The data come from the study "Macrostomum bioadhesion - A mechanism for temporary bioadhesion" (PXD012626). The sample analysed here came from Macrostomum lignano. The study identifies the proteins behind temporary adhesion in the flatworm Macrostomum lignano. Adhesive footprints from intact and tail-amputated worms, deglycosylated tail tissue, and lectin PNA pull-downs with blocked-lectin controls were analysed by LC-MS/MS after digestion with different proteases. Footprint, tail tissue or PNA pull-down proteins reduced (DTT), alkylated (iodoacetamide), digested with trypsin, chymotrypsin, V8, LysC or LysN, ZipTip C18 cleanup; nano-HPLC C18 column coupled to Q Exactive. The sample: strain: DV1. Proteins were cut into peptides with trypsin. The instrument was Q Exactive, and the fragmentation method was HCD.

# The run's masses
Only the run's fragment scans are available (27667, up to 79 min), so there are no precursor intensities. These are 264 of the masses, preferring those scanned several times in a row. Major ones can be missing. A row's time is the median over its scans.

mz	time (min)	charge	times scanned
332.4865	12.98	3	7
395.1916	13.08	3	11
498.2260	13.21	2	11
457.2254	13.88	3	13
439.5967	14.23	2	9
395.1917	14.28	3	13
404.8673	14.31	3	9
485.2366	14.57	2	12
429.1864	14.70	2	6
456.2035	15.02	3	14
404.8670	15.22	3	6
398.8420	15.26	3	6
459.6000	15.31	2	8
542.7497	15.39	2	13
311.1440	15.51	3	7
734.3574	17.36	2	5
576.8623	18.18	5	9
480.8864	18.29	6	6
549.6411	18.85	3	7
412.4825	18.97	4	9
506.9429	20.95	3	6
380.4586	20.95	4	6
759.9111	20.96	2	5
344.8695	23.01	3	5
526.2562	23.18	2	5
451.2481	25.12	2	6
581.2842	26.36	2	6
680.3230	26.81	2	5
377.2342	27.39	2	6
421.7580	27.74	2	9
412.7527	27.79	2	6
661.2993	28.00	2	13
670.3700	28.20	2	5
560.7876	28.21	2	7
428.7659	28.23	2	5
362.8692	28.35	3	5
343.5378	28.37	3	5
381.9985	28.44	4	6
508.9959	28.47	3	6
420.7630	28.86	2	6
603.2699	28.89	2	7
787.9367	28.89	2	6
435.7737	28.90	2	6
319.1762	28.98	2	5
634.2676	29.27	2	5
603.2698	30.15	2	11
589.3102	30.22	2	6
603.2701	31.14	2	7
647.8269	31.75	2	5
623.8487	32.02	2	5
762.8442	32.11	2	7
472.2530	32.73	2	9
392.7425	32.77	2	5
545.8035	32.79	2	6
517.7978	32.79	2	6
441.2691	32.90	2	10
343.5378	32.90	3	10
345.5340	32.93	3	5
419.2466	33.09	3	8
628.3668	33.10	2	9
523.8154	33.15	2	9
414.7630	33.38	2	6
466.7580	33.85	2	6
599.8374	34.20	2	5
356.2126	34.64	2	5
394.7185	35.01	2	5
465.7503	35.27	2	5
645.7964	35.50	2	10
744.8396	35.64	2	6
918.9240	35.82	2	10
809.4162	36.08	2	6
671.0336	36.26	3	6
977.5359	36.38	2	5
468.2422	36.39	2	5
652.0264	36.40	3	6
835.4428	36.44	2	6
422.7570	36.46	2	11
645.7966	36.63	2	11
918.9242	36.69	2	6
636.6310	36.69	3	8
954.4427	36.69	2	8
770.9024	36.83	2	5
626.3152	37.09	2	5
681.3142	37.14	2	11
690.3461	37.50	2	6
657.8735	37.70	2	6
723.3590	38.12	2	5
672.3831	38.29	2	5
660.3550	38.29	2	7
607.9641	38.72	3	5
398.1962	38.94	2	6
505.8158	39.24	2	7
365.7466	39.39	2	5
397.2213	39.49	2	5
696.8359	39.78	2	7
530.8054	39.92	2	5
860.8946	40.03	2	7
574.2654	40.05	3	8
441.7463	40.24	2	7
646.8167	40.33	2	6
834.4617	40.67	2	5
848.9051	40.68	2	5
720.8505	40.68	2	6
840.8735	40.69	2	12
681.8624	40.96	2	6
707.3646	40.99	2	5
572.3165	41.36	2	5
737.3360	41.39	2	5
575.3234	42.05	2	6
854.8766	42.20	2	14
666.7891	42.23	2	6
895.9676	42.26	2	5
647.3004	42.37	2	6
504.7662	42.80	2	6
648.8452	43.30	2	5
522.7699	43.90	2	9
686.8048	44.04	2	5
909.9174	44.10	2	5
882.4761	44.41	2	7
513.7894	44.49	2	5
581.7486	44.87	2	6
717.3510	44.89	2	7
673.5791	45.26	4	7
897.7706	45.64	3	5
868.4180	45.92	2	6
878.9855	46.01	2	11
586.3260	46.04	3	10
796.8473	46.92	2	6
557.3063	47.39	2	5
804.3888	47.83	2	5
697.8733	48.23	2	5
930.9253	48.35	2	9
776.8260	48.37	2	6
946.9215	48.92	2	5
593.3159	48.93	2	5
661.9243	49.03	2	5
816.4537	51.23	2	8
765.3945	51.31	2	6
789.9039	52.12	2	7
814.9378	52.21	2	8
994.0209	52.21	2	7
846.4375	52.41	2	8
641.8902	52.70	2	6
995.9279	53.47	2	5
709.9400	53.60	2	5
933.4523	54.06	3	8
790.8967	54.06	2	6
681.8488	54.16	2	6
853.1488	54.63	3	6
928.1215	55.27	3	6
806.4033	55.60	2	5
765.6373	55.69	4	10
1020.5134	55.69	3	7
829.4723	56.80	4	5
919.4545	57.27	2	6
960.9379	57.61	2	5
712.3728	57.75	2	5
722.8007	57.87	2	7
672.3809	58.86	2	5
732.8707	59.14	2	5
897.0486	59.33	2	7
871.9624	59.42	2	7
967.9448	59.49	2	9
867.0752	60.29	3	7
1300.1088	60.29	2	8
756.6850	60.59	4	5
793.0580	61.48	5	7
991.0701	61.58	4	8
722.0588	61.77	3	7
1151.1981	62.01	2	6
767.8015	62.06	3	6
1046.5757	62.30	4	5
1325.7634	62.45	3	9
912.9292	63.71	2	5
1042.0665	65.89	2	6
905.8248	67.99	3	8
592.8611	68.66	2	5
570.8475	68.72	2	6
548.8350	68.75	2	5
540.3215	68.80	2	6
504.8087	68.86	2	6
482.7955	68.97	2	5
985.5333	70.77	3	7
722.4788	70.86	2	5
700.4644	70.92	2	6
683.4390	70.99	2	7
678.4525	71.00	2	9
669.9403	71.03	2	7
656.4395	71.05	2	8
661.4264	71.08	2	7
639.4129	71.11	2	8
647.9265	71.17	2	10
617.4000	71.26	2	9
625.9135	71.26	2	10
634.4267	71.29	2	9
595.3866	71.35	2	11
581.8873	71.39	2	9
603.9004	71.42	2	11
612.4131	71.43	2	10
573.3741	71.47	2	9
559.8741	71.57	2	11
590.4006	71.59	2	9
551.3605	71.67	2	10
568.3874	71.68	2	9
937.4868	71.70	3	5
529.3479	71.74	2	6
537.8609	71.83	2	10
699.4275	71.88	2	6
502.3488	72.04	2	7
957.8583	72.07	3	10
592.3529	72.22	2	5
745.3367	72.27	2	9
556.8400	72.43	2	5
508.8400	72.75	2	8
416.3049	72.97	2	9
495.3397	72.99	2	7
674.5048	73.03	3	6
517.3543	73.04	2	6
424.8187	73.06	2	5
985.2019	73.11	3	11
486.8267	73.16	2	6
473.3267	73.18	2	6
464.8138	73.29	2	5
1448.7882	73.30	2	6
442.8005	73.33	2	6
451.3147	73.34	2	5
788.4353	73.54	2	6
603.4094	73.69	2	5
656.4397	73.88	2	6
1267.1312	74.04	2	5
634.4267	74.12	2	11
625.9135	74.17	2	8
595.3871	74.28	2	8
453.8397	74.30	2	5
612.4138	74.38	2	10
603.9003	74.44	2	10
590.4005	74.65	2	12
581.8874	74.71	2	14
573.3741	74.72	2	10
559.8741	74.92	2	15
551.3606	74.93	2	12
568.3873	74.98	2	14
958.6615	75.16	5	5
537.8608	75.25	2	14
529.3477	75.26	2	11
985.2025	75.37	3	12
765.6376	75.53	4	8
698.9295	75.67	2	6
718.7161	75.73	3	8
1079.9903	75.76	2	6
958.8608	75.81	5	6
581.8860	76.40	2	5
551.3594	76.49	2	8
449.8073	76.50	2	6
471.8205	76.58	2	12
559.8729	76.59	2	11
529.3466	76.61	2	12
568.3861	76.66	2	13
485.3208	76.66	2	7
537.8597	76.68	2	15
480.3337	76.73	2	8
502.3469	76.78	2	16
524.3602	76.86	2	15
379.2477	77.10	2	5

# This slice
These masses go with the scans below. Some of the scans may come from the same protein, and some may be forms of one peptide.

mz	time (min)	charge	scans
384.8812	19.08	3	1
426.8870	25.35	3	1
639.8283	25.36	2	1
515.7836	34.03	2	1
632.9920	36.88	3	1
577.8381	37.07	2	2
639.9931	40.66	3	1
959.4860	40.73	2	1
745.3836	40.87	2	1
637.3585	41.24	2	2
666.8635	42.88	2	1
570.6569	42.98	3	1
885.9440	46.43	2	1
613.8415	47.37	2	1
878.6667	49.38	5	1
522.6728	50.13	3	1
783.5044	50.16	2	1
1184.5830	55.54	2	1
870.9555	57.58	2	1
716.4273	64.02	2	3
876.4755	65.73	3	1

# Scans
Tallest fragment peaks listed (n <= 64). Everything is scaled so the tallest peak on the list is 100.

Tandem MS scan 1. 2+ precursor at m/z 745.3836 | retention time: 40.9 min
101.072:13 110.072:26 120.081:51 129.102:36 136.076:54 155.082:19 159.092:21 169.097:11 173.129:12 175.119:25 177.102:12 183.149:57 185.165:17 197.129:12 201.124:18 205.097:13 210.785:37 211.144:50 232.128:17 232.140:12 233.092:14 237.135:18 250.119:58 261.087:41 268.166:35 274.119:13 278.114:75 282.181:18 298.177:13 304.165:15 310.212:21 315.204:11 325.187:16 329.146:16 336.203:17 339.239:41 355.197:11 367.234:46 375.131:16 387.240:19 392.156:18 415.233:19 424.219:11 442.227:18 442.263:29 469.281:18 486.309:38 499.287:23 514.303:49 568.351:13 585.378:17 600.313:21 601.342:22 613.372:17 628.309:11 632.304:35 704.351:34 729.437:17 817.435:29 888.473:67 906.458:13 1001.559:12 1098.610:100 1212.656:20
Peak labels:
- Imm-Q, 101.072
- Imm-Y, 136.076
- y1, 175.119
- y2, 232.140
- a2, 250.119
- b2-NH3, 261.087
- b2, 278.114
- internal-PIA, 282.181
- internal-NPI, 325.187
- b3-NH3, 375.131
- b3, 392.156
- y6, 704.351
- y7, 817.435
- y8, 888.473
- y9, 1001.559
- y10, 1098.610
- y11, 1212.656
Suggested sequence: NYNPIAIC[Carbamidomethyl]QAIGR
ID confidence: 99%
Protein: ATP synthase subunit f, mitochondrial (BOX15_Mlig013949g2, A0A267FE45)

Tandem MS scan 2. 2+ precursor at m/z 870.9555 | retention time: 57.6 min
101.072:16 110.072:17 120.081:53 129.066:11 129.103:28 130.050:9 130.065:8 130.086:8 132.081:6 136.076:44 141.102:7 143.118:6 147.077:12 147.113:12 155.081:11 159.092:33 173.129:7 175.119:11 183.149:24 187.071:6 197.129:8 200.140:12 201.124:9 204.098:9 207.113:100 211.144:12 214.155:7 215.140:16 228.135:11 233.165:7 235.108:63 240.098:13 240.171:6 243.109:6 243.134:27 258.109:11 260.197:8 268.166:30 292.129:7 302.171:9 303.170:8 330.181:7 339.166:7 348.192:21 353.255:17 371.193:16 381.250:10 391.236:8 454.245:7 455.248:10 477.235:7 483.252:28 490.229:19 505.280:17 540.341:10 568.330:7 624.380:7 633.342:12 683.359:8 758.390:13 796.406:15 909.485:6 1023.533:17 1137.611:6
Peak labels:
- Imm-Q, 101.072
- Imm-F, 120.081
- y1-H2O, 129.103
- y1-NH3, 130.086
- Imm-Y, 136.076
- y1, 147.113
- internal-IN-CO, 200.140
- a2, 207.113
- internal-LE-CO, 215.140
- internal-IN, 228.135
- b2, 235.108
- internal-EQ-H2O, 240.098
- internal-QN, 243.109
- internal-LE, 243.134
- internal-EQ, 258.109
- y2, 260.197
- internal-YQ, 292.129
- b3-H2O, 330.181
- b3, 348.192
- internal-LEQ, 371.193
- y3, 391.236
- y7++, 455.248
- b4, 477.235
- y4, 505.280
- y5, 633.342
- y6, 796.406
- y7, 909.485
- y8, 1023.533
Suggested sequence: SFLEQINLYQNMLK
ID confidence: 99%
Protein: DHC_N2 domain-containing protein (A0A1I8JH23)

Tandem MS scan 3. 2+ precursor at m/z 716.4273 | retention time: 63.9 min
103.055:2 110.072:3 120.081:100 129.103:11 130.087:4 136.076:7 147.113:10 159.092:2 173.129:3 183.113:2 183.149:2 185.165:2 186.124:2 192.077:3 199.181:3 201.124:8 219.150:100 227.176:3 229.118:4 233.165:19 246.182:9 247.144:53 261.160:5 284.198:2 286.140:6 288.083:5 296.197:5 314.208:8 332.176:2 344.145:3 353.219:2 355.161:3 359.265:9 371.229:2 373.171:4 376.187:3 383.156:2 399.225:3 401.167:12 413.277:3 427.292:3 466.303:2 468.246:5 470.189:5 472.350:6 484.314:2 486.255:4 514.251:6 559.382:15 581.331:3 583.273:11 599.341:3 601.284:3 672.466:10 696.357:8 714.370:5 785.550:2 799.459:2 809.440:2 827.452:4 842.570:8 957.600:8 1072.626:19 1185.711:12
Peak labels:
- Imm-F, 120.081
- y1-H2O, 129.103
- y1-NH3, 130.087
- y1, 147.113
- internal-IS-CO, 173.129
- internal-IS-H2O, 183.113
- internal-LI-CO, 199.181
- internal-IS, 201.124
- a2, 219.150
- internal-LI, 227.176
- internal-ID, 229.118
- internal-FI-CO, 233.165
- y2, 246.182
- b2, 247.144
- internal-FI, 261.160
- internal-GLI, 284.198
- internal-DGL, 286.140
- internal-DDG, 288.083
- internal-LIS-H2O, 296.197
- internal-LIS, 314.208
- internal-IDD, 344.145
- y3, 359.265
- internal-GLIS, 371.229
- internal-FID, 376.187
- internal-DGLI, 399.225
- internal-IDDG, 401.167
- y8-NH3++, 413.277
- internal-LISL, 427.292
- y4, 472.350
- y5, 559.382
- y6, 672.466
- y7, 785.550
- y8, 842.570
- y9, 957.600
- y10, 1072.626
- y11, 1185.711
Suggested sequence: VFIDDGLISLLVK
ID confidence: 99%
Protein: Pyruvate kinase (BOX15_Mlig019710g1, A0A267EYV5)

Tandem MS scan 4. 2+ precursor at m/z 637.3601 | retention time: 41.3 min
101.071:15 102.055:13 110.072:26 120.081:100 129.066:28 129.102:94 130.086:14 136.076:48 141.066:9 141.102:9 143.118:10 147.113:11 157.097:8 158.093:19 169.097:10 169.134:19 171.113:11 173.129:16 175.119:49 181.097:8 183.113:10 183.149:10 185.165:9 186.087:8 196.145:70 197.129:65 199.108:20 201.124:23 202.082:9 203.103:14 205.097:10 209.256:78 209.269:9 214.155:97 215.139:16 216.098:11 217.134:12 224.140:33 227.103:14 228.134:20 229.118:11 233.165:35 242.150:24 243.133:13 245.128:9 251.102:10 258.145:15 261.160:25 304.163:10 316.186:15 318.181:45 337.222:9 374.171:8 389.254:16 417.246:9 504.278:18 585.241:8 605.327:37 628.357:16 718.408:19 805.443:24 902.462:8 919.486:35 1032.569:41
Peak labels:
- a1, 101.071
- Imm-E, 102.055
- y1-NH3, 158.093
- y1, 175.119
- a2, 214.155
- b2-H2O, 224.140
- b2, 242.150
- y2, 304.163
- b3-H2O, 337.222
- y3, 417.246
- y4, 504.278
- y5, 605.327
- p-H2O++, 628.357
- y6, 718.408
- y7, 805.443
- y8-NH3, 902.462
- y8, 919.486
- y9, 1032.569
Suggested sequence: QILNSLTSLER
ID confidence: 99%
Protein: Transmembrane protein 120 homolog (A0A1I8I4X3)

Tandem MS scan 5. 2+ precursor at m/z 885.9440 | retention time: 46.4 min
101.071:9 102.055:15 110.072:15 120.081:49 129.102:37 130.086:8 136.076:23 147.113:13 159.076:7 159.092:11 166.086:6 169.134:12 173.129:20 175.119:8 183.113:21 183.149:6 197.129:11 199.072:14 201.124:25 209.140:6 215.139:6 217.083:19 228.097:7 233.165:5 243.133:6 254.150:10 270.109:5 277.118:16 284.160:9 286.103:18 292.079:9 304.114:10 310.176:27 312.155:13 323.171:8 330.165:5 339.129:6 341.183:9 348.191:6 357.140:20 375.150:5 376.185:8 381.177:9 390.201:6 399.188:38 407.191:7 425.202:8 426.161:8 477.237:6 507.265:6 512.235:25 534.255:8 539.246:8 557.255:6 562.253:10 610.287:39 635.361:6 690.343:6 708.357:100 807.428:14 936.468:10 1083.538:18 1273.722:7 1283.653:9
Peak labels:
- Imm-E, 102.055
- Imm-F, 120.081
- y1-H2O, 129.102
- y1-NH3, 130.086
- Imm-Y, 136.076
- y1, 147.113
- internal-SA, 159.076
- internal-VP-CO, 169.134
- a2, 173.129
- b2-H2O, 183.113
- internal-VP, 197.129
- internal-SE-H2O, 199.072
- b2, 201.124
- internal-SE, 217.083
- internal-FE, 277.118
- internal-PVS, 284.160
- internal-SES-H2O, 286.103
- internal-SES, 304.114
- y2, 310.176
- b3-H2O, 312.155
- b3, 330.165
- internal-SLF, 348.191
- internal-SESA, 375.150
- internal-FEV, 376.185
- internal-LFE, 390.201
- b4-H2O, 399.188
- y3-H2O, 407.191
- y3, 425.202
- internal-SLFE, 477.237
- y4, 512.235
- b6-H2O, 557.255
- internal-PVSDY, 562.253
- y6-H2O, 690.343
- y6, 708.357
- y7, 807.428
- y8, 936.468
- y9, 1083.538
- y11, 1283.653
Suggested sequence: LSESASLFEVPVSDYK
ID confidence: 99%
Protein: DHC_N2 domain-containing protein (A0A1I8JH23)

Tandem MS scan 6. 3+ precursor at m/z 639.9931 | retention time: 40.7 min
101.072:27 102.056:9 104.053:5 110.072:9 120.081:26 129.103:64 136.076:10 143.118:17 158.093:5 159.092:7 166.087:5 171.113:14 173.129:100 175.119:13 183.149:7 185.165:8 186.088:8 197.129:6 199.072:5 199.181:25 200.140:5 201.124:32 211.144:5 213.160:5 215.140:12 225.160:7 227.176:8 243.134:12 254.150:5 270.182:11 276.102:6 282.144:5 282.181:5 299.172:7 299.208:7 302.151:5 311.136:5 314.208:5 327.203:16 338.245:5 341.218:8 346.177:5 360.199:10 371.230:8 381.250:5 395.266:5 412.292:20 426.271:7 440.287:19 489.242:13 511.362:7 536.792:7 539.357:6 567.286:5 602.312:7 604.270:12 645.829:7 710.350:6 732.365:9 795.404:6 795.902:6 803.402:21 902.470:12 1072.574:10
Peak labels:
- Imm-Q, 101.072
- Imm-E, 102.056
- Imm-M, 104.053
- y1-NH3, 158.093
- a2, 173.129
- y1, 175.119
- internal-AGG, 186.088
- b2, 201.124
- internal-GLV, 270.182
- internal-SMG, 276.102
- internal-LQG, 299.172
- internal-VAK, 299.208
- internal-GLVA, 341.218
- y4, 360.199
- internal-LVAK, 412.292
- y5, 489.242
- y11++, 536.792
- y12++, 602.312
- y6, 604.270
- y13++, 645.829
- y14++, 710.350
- y7, 732.365
- y16++, 795.404
- y16++ isotope, 795.902
- y8, 803.402
- y9, 902.470
- y11, 1072.574
Suggested sequence: SLQGLESMGLVAKDEAGGR
ID confidence: 99%
Protein: Small ribosomal subunit protein eS19 (A0A1I8GDP5)

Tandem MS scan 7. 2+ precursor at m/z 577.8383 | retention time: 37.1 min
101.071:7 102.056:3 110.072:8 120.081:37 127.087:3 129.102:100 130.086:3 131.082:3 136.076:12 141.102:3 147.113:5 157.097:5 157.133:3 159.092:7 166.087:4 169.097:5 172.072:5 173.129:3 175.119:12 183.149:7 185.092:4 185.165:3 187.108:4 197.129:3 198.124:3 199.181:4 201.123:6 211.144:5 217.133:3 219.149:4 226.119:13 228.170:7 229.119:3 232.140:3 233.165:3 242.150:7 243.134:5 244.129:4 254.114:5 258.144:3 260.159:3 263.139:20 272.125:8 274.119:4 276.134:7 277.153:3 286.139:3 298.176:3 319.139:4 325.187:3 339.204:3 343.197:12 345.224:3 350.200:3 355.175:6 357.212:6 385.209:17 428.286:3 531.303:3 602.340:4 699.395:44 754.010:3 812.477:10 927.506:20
Peak labels:
- Imm-W, 159.092
- y1, 175.119
- b2-NH3, 211.144
- b2, 228.170
- y2, 232.140
- b3-H2O, 325.187
- b3, 343.197
- y3, 345.224
- y6++, 350.200
- internal-PAW, 355.175
- internal-KDL, 357.212
- y4, 531.303
- y5, 602.340
- y6, 699.395
- y7, 812.477
- y8, 927.506
Suggested sequence: VKDLPAWLGR
ID confidence: 99%
Protein: ATP synthase subunit f, mitochondrial (BOX15_Mlig013949g2, A0A267FE45)

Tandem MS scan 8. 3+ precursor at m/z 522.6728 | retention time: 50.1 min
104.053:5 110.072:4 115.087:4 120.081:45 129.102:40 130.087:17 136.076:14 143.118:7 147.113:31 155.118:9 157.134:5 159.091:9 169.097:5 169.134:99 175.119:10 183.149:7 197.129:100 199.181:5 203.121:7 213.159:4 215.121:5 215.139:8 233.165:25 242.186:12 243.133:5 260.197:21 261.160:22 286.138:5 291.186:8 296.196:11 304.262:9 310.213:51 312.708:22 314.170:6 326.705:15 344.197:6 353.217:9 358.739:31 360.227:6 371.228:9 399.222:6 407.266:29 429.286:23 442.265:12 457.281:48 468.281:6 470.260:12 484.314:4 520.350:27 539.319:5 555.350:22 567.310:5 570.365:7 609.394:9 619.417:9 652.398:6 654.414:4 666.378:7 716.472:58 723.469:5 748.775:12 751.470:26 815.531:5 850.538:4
Peak labels:
- Imm-F, 120.081
- y1-H2O, 129.102
- y1-NH3, 130.087
- y1, 147.113
- internal-AP, 169.097
- internal-PV-CO, 169.134
- internal-PV, 197.129
- internal-VI, 213.159
- internal-EL-CO, 215.139
- internal-IF-CO, 233.165
- b2, 242.186
- internal-EL, 243.133
- y2, 260.197
- internal-IF, 261.160
- internal-PVV, 296.196
- y5++, 310.213
- internal-ELA, 314.170
- b6++, 326.705
- b3-H2O, 353.217
- y6++, 358.739
- internal-VIF, 360.227
- b3, 371.228
- y3, 407.266
- internal-KELA, 442.265
- internal-PVIF, 457.281
- b4, 484.314
- y4, 520.350
- b5, 555.350
- internal-PVIFI, 570.365
- y5, 619.417
- b6, 652.398
- y6, 716.472
- b7, 751.470
- y7, 815.531
- b8, 850.538
Suggested sequence: LKELAPVVPVIFIK
ID confidence: 99%
Protein: DHC_N2 domain-containing protein (A0A1I8JH23)

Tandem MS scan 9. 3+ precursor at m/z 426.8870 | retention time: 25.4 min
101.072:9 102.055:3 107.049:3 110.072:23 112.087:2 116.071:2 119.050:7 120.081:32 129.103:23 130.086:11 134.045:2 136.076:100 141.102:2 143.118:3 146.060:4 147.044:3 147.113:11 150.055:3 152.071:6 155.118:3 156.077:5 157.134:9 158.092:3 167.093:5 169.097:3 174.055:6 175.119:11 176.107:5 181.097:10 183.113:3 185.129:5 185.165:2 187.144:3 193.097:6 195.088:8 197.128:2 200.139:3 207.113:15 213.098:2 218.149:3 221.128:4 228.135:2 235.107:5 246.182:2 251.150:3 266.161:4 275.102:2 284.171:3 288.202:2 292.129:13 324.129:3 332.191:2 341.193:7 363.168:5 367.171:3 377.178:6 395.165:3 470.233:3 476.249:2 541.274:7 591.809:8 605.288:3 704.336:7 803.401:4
Peak labels:
- Imm-Q, 101.072
- Imm-E, 102.055
- Imm-H, 110.072
- y1-H2O, 129.103
- y1-NH3, 130.086
- Imm-Y, 136.076
- y1, 147.113
- a2, 157.134
- internal-GH-CO, 167.093
- b2, 185.129
- internal-GH, 195.088
- internal-QV-CO, 200.139
- internal-AY-CO, 207.113
- internal-QV, 228.135
- internal-AY, 235.107
- y2-H2O, 266.161
- y2, 284.171
- internal-YQ, 292.129
- internal-EGH, 324.129
- y3, 341.193
- internal-AYQ, 363.168
- internal-AEGH, 395.165
- y4, 470.233
- b4, 476.249
- y5, 541.274
- y6, 704.336
- y7, 803.401
Suggested sequence: IAYQVYAEGHK
ID confidence: 99%
Protein: Small ribosomal subunit protein eS19 (A0A1I8GDP5)

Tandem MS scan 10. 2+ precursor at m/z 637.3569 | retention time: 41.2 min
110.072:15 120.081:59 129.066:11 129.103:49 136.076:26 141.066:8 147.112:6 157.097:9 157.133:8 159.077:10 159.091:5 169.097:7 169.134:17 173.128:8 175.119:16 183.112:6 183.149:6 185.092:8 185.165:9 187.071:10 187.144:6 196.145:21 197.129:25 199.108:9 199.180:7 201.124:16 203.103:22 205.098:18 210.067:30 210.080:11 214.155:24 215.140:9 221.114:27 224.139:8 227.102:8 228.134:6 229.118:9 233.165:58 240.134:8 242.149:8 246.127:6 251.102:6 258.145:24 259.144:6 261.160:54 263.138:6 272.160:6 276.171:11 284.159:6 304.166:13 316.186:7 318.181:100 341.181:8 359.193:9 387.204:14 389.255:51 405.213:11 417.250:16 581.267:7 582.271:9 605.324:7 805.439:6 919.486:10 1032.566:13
Same precursor as scan 4 and at about the same time. Recurring here: scan 4's b2, y1, y5, y7, y8 and y9.
Peak labels:
- y1, 175.119
- a2, 214.155
- b2-H2O, 224.139
- b2, 242.149
- y5, 605.324
- y7, 805.439
- y8, 919.486
- y9, 1032.566
Suggested sequence: QILNSLTSLER
ID confidence: 90%
Protein: Transmembrane protein 120 homolog (A0A1I8I4X3)

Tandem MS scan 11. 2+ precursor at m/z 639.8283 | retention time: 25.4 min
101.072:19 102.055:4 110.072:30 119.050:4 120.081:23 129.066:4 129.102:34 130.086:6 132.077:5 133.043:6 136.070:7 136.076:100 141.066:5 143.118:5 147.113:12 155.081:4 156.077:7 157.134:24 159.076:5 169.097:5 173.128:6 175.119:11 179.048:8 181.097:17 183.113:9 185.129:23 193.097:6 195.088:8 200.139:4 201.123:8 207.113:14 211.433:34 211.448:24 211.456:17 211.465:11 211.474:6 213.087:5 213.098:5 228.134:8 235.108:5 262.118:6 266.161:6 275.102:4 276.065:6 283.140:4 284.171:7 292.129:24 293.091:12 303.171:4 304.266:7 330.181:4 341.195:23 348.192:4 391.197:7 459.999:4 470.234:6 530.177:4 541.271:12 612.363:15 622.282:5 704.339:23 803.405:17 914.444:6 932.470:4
The same neutral mass as scan 9, at another charge and at about the same time. The peaks in common include that scan's b2, y1, y2, y3, y4, y5, y6 and y7.
Peak labels:
- Imm-Q, 101.072
- Imm-E, 102.055
- Imm-H, 110.072
- y1-H2O, 129.102
- y1-NH3, 130.086
- Imm-Y, 136.076
- y1, 147.113
- a2, 157.134
- b2, 185.129
- y2-H2O, 266.161
- y2, 284.171
- b3-H2O, 330.181
- y3, 341.195
- b3, 348.192
- internal-YQV, 391.197
- y4, 470.234
- y5, 541.271
- y6, 704.339
- y7, 803.405
- y8-NH3, 914.444
Suggested sequence: IAYQVYAEGHK
ID confidence: 99%
Protein: Small ribosomal subunit protein eS19 (A0A1I8GDP5)

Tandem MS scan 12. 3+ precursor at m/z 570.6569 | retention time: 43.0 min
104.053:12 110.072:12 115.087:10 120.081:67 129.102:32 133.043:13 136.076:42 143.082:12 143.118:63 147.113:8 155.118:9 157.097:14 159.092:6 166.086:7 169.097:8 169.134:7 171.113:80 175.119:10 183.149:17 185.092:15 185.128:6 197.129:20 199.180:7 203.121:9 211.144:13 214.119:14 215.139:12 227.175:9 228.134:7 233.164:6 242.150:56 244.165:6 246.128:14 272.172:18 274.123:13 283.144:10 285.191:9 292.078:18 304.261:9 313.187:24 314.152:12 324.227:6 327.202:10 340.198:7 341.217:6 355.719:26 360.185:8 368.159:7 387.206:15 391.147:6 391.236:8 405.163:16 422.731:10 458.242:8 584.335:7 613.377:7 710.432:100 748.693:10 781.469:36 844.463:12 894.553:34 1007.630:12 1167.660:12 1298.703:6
Peak labels:
- Imm-M, 104.053
- internal-AA-CO, 115.087
- Imm-C(cam), 133.043
- internal-AA, 143.082
- a2, 143.118
- internal-AP, 169.097
- internal-VP-CO, 169.134
- b2, 171.113
- y1, 175.119
- internal-LA, 185.128
- internal-VP, 197.129
- internal-LL-CO, 199.180
- internal-AAA, 214.119
- internal-LL, 227.175
- b3, 242.150
- internal-C[Carbamidomethyl]L-CO, 246.128
- y2, 272.172
- internal-C[Carbamidomethyl]L, 274.123
- a4, 285.191
- internal-MC[Carbamidomethyl], 292.078
- b4, 313.187
- internal-PGGK, 340.198
- y7++, 355.719
- internal-C[Carbamidomethyl]LL, 387.206
- internal-VMC[Carbamidomethyl], 391.147
- y8++, 391.236
- internal-MC[Carbamidomethyl]L, 405.163
- internal-C[Carbamidomethyl]LLA, 458.242
- y11++, 584.335
- y6, 613.377
- y7, 710.432
- y8, 781.469
- y9, 894.553
- y10, 1007.630
- y11, 1167.660
- y12, 1298.703
Suggested sequence: VAAAVMC[Carbamidomethyl]LLAPGGKVPR
ID confidence: 99%
Protein: DHC_N2 domain-containing protein (A0A1I8JH23)

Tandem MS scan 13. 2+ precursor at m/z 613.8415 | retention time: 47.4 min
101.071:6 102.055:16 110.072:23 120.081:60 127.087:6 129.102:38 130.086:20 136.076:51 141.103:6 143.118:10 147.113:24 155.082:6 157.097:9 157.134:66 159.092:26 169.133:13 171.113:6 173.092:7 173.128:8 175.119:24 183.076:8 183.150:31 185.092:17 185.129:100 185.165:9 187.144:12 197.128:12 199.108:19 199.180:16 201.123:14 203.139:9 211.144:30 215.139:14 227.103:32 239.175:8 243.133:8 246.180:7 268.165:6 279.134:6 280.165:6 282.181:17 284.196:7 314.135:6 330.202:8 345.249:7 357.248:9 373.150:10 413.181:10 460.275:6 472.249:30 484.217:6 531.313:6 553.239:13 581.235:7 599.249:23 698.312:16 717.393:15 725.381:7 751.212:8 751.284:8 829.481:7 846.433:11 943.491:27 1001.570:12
Peak labels:
- Imm-E, 102.055
- y1-H2O, 129.102
- y1-NH3, 130.086
- y1, 147.113
- a2, 157.134
- Imm-W, 159.092
- b2, 185.129
- y2, 246.180
- internal-AVP, 268.165
- b3, 284.196
- y3, 345.249
- internal-WAD, 373.150
- internal-PEW, 413.181
- y4, 460.275
- y8++, 472.249
- internal-PEWA, 484.217
- y5, 531.313
- internal-PEWAD, 599.249
- internal-PEWADV, 698.312
- y6, 717.393
- y7, 846.433
- y8, 943.491
Suggested sequence: LAVPEWADVVK
ID confidence: 99%
Protein: Small ribosomal subunit protein eS19 (A0A1I8GDP5)

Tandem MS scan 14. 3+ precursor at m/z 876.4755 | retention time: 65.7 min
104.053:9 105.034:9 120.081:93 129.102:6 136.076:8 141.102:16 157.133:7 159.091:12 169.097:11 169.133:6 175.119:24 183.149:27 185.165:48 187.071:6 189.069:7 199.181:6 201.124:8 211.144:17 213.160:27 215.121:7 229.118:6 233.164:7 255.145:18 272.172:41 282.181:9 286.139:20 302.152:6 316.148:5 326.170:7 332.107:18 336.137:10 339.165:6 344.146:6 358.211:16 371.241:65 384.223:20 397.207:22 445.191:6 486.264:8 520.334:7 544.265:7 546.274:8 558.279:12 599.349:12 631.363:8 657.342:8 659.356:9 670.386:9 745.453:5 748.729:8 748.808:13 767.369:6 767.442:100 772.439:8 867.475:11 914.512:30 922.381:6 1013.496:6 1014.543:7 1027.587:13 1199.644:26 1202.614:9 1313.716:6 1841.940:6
Peak labels:
- Imm-M, 104.053
- Imm-F, 120.081
- internal-PA-CO, 141.102
- internal-PA, 169.097
- y1, 175.119
- internal-LP-CO, 183.149
- a2, 185.165
- internal-MG, 189.069
- internal-VT, 201.124
- internal-LP, 211.144
- b2, 213.160
- internal-DL, 229.118
- y2-NH3, 255.145
- y2, 272.172
- internal-PAL, 282.181
- internal-IGD, 286.139
- internal-MGL, 302.152
- internal-VTD, 316.148
- internal-DLP, 326.170
- internal-TDD, 332.107
- internal-FMG, 336.137
- internal-DDL, 344.146
- internal-PIF, 358.211
- y3, 371.241
- y7++, 384.223
- internal-PALD, 397.207
- internal-TDDL, 445.191
- y4, 486.264
- b5, 544.265
- internal-PIFMG, 546.274
- y5, 599.349
- b6, 657.342
- internal-PIFMGL, 659.356
- y6, 670.386
- y7, 767.442
- b8, 867.475
- y8, 914.512
- b9, 1014.543
- y9, 1027.587
- y11, 1199.644
- b11, 1202.614
Suggested sequence: IVTDDLPIFMGLIGDLFPALDVPR
ID confidence: 99%
Protein: DHC_N2 domain-containing protein (A0A1I8JH23)

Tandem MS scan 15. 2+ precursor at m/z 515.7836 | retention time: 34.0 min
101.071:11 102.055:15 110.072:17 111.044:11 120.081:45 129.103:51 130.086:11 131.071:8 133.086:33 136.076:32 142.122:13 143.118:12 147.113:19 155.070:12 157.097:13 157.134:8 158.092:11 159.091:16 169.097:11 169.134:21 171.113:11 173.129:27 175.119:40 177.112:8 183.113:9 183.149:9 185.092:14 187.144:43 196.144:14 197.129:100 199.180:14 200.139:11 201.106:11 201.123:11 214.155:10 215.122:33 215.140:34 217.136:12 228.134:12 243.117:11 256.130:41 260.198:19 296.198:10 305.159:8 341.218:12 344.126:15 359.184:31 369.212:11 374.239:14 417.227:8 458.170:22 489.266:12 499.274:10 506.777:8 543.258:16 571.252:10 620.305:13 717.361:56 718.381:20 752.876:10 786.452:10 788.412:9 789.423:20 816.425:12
Peak labels:
- y1-H2O, 129.103
- y1-NH3, 130.086
- y1, 147.113
- a2, 187.144
- b2-H2O, 197.129
- b2, 215.140
- y2, 260.198
- b3-H2O, 296.198
- internal-PMD, 344.126
- y6++, 359.184
- y3, 374.239
- internal-PMDN, 458.170
- y4, 489.266
- p-H2O++, 506.777
- internal-PMDNL, 571.252
- y5, 620.305
- y6, 717.361
- y7, 816.425
Suggested sequence: ITVPMDNLK
ID confidence: 99%
Protein: DHC_N2 domain-containing protein (A0A1I8JH23)

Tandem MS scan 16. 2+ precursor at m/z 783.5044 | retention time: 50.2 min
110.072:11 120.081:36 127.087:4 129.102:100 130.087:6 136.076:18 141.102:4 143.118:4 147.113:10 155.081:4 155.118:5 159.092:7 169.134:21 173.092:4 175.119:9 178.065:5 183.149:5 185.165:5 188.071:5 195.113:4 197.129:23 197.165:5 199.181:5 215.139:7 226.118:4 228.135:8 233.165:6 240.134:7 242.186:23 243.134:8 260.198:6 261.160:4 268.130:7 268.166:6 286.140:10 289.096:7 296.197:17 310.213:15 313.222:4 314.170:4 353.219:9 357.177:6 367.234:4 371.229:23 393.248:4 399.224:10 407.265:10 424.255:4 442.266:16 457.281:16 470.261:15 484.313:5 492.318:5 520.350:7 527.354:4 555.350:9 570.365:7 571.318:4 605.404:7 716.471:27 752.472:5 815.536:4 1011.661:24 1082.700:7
The same neutral mass as scan 8, at another charge and at about the same time. Recurring here: scan 8's b4, b5, y1, y2, y3, y4, y6 and y7.
Peak labels:
- Imm-F, 120.081
- y1-H2O, 129.102
- y1-NH3, 130.087
- y1, 147.113
- b2, 242.186
- y2, 260.198
- internal-APV, 268.166
- internal-PVV, 296.197
- internal-PVI, 310.213
- internal-ELA, 314.170
- b3-H2O, 353.219
- b7-H2O++, 367.234
- b3, 371.229
- internal-PVVP, 393.248
- y3, 407.265
- internal-KELA, 442.266
- internal-PVIF, 457.281
- b4, 484.313
- internal-PVVPV, 492.318
- y4, 520.350
- a5, 527.354
- b5, 555.350
- internal-PVIFI, 570.365
- internal-PVVPVI, 605.404
- y6, 716.471
- y7, 815.536
- y9, 1011.661
- y10, 1082.700
Suggested sequence: LKELAPVVPVIFIK
ID confidence: 99%
Protein: DHC_N2 domain-containing protein (A0A1I8JH23)

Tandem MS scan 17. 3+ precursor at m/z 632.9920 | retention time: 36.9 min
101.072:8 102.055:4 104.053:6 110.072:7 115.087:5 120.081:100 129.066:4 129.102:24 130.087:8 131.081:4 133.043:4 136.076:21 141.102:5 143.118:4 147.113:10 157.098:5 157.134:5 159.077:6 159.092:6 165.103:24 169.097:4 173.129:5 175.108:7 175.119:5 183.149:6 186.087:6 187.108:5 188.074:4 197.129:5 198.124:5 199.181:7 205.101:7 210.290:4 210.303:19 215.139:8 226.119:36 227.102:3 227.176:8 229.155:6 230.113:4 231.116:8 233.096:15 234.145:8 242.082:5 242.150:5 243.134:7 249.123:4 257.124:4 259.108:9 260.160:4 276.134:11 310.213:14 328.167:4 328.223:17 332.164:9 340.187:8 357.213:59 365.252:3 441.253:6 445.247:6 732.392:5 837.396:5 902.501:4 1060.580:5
Peak labels:
- Imm-Q, 101.072
- Imm-E, 102.055
- Imm-F, 120.081
- y1-H2O, 129.102
- y1-NH3, 130.087
- y1, 147.113
- internal-SAA, 230.113
- y2, 234.145
- internal-AAV, 242.150
- internal-AGQ, 257.124
- b2-NH3, 259.108
- b2, 276.134
- internal-AVNR, 441.253
- y6, 732.392
- b8, 837.396
- y8, 902.501
- y10, 1060.580
Suggested sequence: FQSAAGQFSAAVNRVESK
ID confidence: 90%
Protein: CHCH domain-containing protein (BOX15_Mlig027400g2, A0A267DB49)

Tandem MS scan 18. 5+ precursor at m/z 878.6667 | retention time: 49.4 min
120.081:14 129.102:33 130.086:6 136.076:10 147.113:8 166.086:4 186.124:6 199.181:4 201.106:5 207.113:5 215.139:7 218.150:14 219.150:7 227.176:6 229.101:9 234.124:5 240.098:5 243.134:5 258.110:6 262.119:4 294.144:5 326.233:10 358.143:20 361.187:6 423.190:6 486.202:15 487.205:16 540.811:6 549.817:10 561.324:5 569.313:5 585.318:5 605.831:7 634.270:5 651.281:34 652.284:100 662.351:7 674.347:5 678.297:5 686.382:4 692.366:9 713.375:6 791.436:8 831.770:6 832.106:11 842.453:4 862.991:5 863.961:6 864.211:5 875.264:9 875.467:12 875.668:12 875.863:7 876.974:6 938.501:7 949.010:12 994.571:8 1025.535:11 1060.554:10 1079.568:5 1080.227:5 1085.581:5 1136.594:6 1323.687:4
Peak labels: no assignments
Suggested sequence: unknown

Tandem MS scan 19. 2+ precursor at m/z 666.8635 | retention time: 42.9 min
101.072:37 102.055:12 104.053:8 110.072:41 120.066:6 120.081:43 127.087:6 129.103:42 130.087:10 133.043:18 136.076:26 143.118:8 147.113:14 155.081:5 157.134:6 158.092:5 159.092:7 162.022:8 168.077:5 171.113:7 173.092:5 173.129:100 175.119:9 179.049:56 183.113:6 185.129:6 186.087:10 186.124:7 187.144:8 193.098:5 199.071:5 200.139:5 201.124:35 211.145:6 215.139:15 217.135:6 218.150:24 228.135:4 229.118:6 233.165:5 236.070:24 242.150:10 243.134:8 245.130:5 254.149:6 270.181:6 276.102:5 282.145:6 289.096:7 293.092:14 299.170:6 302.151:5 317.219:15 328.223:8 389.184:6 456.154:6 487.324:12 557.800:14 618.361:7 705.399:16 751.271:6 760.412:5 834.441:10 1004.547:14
Against scan 6, the neutral mass is about 585.25 Da lighter. Shared peaks include that scan's b2. Shifted by that mass: that scan's y8 to 218.150 (y2 here), y9 to 317.219 (y3 here), y11 to 487.324 (y5 here).
Peak labels:
- Imm-Q, 101.072
- Imm-E, 102.055
- Imm-M, 104.053
- y1-H2O, 129.103
- y1-NH3, 130.087
- y1, 147.113
- a2, 173.129
- b2-H2O, 183.113
- y2-H2O, 200.139
- b2, 201.124
- y2, 218.150
- internal-GLV, 270.181
- internal-SMG, 276.102
- internal-LQG, 299.170
- internal-MGL, 302.151
- y3, 317.219
- internal-SMGL, 389.184
- y5, 487.324
- y11-H2O++, 557.800
- y6, 618.361
- y7, 705.399
- y8, 834.441
- y10, 1004.547
Suggested sequence: SLQGLESMGLVAK
ID confidence: 99%
Protein: Small ribosomal subunit protein eS19 (A0A1I8GDP5)

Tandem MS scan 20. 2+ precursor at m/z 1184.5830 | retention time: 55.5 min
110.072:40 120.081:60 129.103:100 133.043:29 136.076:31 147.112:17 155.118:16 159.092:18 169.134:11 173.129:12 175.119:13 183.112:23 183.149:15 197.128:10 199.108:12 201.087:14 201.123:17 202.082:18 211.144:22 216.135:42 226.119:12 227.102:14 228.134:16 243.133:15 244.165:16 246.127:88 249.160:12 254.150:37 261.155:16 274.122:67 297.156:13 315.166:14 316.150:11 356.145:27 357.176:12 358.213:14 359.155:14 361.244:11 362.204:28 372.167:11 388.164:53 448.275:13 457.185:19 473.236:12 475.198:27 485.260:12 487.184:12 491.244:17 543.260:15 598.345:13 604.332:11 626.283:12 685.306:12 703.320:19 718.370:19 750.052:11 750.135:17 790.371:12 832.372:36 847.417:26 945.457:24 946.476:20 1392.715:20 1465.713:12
Peak labels:
- Imm-F, 120.081
- y1-H2O, 129.103
- Imm-Y, 136.076
- y1, 147.112
- a2, 173.129
- b2-H2O, 183.112
- b2, 201.123
- a3, 244.165
- b3-H2O, 254.150
- y2, 261.155
- internal-ENL, 357.176
- internal-SAAE, 359.155
- y3, 362.204
- y4-H2O, 473.236
- y4, 491.244
- y5, 604.332
- b7-NH3, 626.283
- y6, 718.370
- b8, 790.371
- y7, 847.417
- y8, 946.476
- y13, 1465.713
Suggested sequence: LSAAEGNFLGDYALVENLETNK
ID confidence: 99%
Protein: DHC_N2 domain-containing protein (A0A1I8JH23)

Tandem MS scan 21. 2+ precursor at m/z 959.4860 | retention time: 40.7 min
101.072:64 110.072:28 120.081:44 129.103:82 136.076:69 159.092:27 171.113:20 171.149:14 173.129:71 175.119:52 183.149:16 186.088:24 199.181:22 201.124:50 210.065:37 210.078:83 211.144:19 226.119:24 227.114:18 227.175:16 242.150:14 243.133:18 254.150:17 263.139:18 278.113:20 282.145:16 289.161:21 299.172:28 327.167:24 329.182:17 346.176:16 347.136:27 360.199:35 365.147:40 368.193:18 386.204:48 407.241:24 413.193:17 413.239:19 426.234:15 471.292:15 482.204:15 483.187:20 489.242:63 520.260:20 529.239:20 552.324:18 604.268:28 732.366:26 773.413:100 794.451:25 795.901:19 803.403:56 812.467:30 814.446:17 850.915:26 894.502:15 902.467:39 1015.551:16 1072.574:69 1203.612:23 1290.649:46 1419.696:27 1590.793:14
Same neutral mass as scan 6, at another charge and at about the same time. Shared peaks include scan 6's y1, y4, y5, y6, y7, y8, y9 and y11.
Peak labels:
- Imm-Q, 101.072
- a2, 173.129
- y1, 175.119
- internal-AGG, 186.088
- b2, 201.124
- y3, 289.161
- internal-LQG, 299.172
- b3, 329.182
- y4, 360.199
- b4-H2O, 368.193
- b4, 386.204
- y5, 489.242
- y6, 604.268
- y7, 732.366
- y8, 803.403
- y17-NH3++, 850.915
- y9, 902.467
- y10, 1015.551
- y11, 1072.574
- y12, 1203.612
- y13, 1290.649
- y14, 1419.696
Suggested sequence: SLQGLESMGLVAKDEAGGR
ID confidence: 99%
Protein: Small ribosomal subunit protein eS19 (A0A1I8GDP5)

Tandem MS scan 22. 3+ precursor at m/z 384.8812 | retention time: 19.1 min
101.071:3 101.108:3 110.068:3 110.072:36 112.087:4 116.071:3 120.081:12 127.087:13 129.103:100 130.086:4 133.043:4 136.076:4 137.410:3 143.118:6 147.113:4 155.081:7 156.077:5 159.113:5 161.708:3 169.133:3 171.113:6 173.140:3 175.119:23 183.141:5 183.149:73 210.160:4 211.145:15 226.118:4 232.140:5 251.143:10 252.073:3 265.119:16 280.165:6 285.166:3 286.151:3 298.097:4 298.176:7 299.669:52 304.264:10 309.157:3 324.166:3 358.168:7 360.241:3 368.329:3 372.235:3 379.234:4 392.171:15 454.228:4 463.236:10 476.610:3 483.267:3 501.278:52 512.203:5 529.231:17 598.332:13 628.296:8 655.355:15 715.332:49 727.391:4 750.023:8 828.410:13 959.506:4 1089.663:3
Peak labels:
- a1, 101.108
- Imm-H, 110.072
- Imm-R-NH3, 112.087
- Imm-C(cam), 133.043
- y1, 175.119
- b2-H2O, 210.160
- b2-NH3, 211.145
- y2, 232.140
- y4++, 265.119
- internal-PIS-H2O, 280.165
- internal-PIS, 298.176
- internal-SVH, 324.166
- y6++, 358.168
- b7-H2O++, 372.235
- y3, 392.171
- y8-H2O++, 454.228
- y8++, 463.236
- y4-NH3, 512.203
- y4, 529.231
- y5, 628.296
- y6, 715.332
- y7, 828.410
Suggested sequence: KVPISVHC[Carbamidomethyl]GR
ID confidence: 99%
Protein: RRM domain-containing protein (A0A1I8IK11)

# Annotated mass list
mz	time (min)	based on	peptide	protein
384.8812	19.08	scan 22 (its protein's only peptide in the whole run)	KVPISVHC[Carbamidomethyl]GR	RRM domain-containing protein (A0A1I8IK11) (rests on one peptide)
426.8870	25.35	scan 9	IAYQVYAEGHK	Small ribosomal subunit protein eS19 (A0A1I8GDP5)
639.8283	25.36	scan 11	IAYQVYAEGHK	Small ribosomal subunit protein eS19 (A0A1I8GDP5)
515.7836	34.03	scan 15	ITVPMDNLK	DHC_N2 domain-containing protein (A0A1I8JH23)
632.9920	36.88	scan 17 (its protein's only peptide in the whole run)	FQSAAGQFSAAVNRVESK	CHCH domain-containing protein (A0A267DB49) (rests on one peptide)
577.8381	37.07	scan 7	VKDLPAWLGR	ATP synthase subunit f, mitochondrial (A0A267FE45)
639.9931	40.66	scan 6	SLQGLESMGLVAKDEAGGR	Small ribosomal subunit protein eS19 (A0A1I8GDP5)
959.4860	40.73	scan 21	SLQGLESMGLVAKDEAGGR	Small ribosomal subunit protein eS19 (A0A1I8GDP5)
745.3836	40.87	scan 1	NYNPIAIC[Carbamidomethyl]QAIGR	ATP synthase subunit f, mitochondrial (A0A267FE45)
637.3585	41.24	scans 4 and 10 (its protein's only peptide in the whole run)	QILNSLTSLER	Transmembrane protein 120 homolog (A0A1I8I4X3) (rests on one peptide)
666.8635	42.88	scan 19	SLQGLESMGLVAK	Small ribosomal subunit protein eS19 (A0A1I8GDP5)
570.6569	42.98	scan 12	VAAAVMC[Carbamidomethyl]LLAPGGKVPR	DHC_N2 domain-containing protein (A0A1I8JH23)
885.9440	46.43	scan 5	LSESASLFEVPVSDYK	DHC_N2 domain-containing protein (A0A1I8JH23)
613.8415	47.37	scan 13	LAVPEWADVVK	Small ribosomal subunit protein eS19 (A0A1I8GDP5)
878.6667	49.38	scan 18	not assigned	-
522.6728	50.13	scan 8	LKELAPVVPVIFIK	DHC_N2 domain-containing protein (A0A1I8JH23)
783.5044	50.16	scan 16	LKELAPVVPVIFIK	DHC_N2 domain-containing protein (A0A1I8JH23)
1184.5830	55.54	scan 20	LSAAEGNFLGDYALVENLETNK	DHC_N2 domain-containing protein (A0A1I8JH23)
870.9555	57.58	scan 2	SFLEQINLYQNMLK	DHC_N2 domain-containing protein (A0A1I8JH23)
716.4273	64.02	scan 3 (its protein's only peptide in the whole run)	VFIDDGLISLLVK	Pyruvate kinase (A0A267EYV5) (rests on one peptide)
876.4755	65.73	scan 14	IVTDDLPIFMGLIGDLFPALDVPR	DHC_N2 domain-containing protein (A0A1I8JH23)

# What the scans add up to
- Scans 1 and 7: 2 peptides of ATP synthase subunit f, mitochondrial (BOX15_Mlig013949g2, A0A267FE45). These scans cover residues 47-56 and 58-70 of its 118 residues.
- Scans 2, 5, 8, 12, 14, 15, 16 and 20: 7 peptides of DHC_N2 domain-containing protein (A0A1I8JH23). These scans cover residues 130-138, 756-771, 1568-1591, 2509-2522, 2654-2670, 3096-3117 and 3891-3904 of its 3957 residues.
- Scans 6, 9, 11, 13, 19 and 21: 4 peptides of Small ribosomal subunit protein eS19 (A0A1I8GDP5). These scans cover residues 39-49, 114-132 and 145-155 of its 157 residues.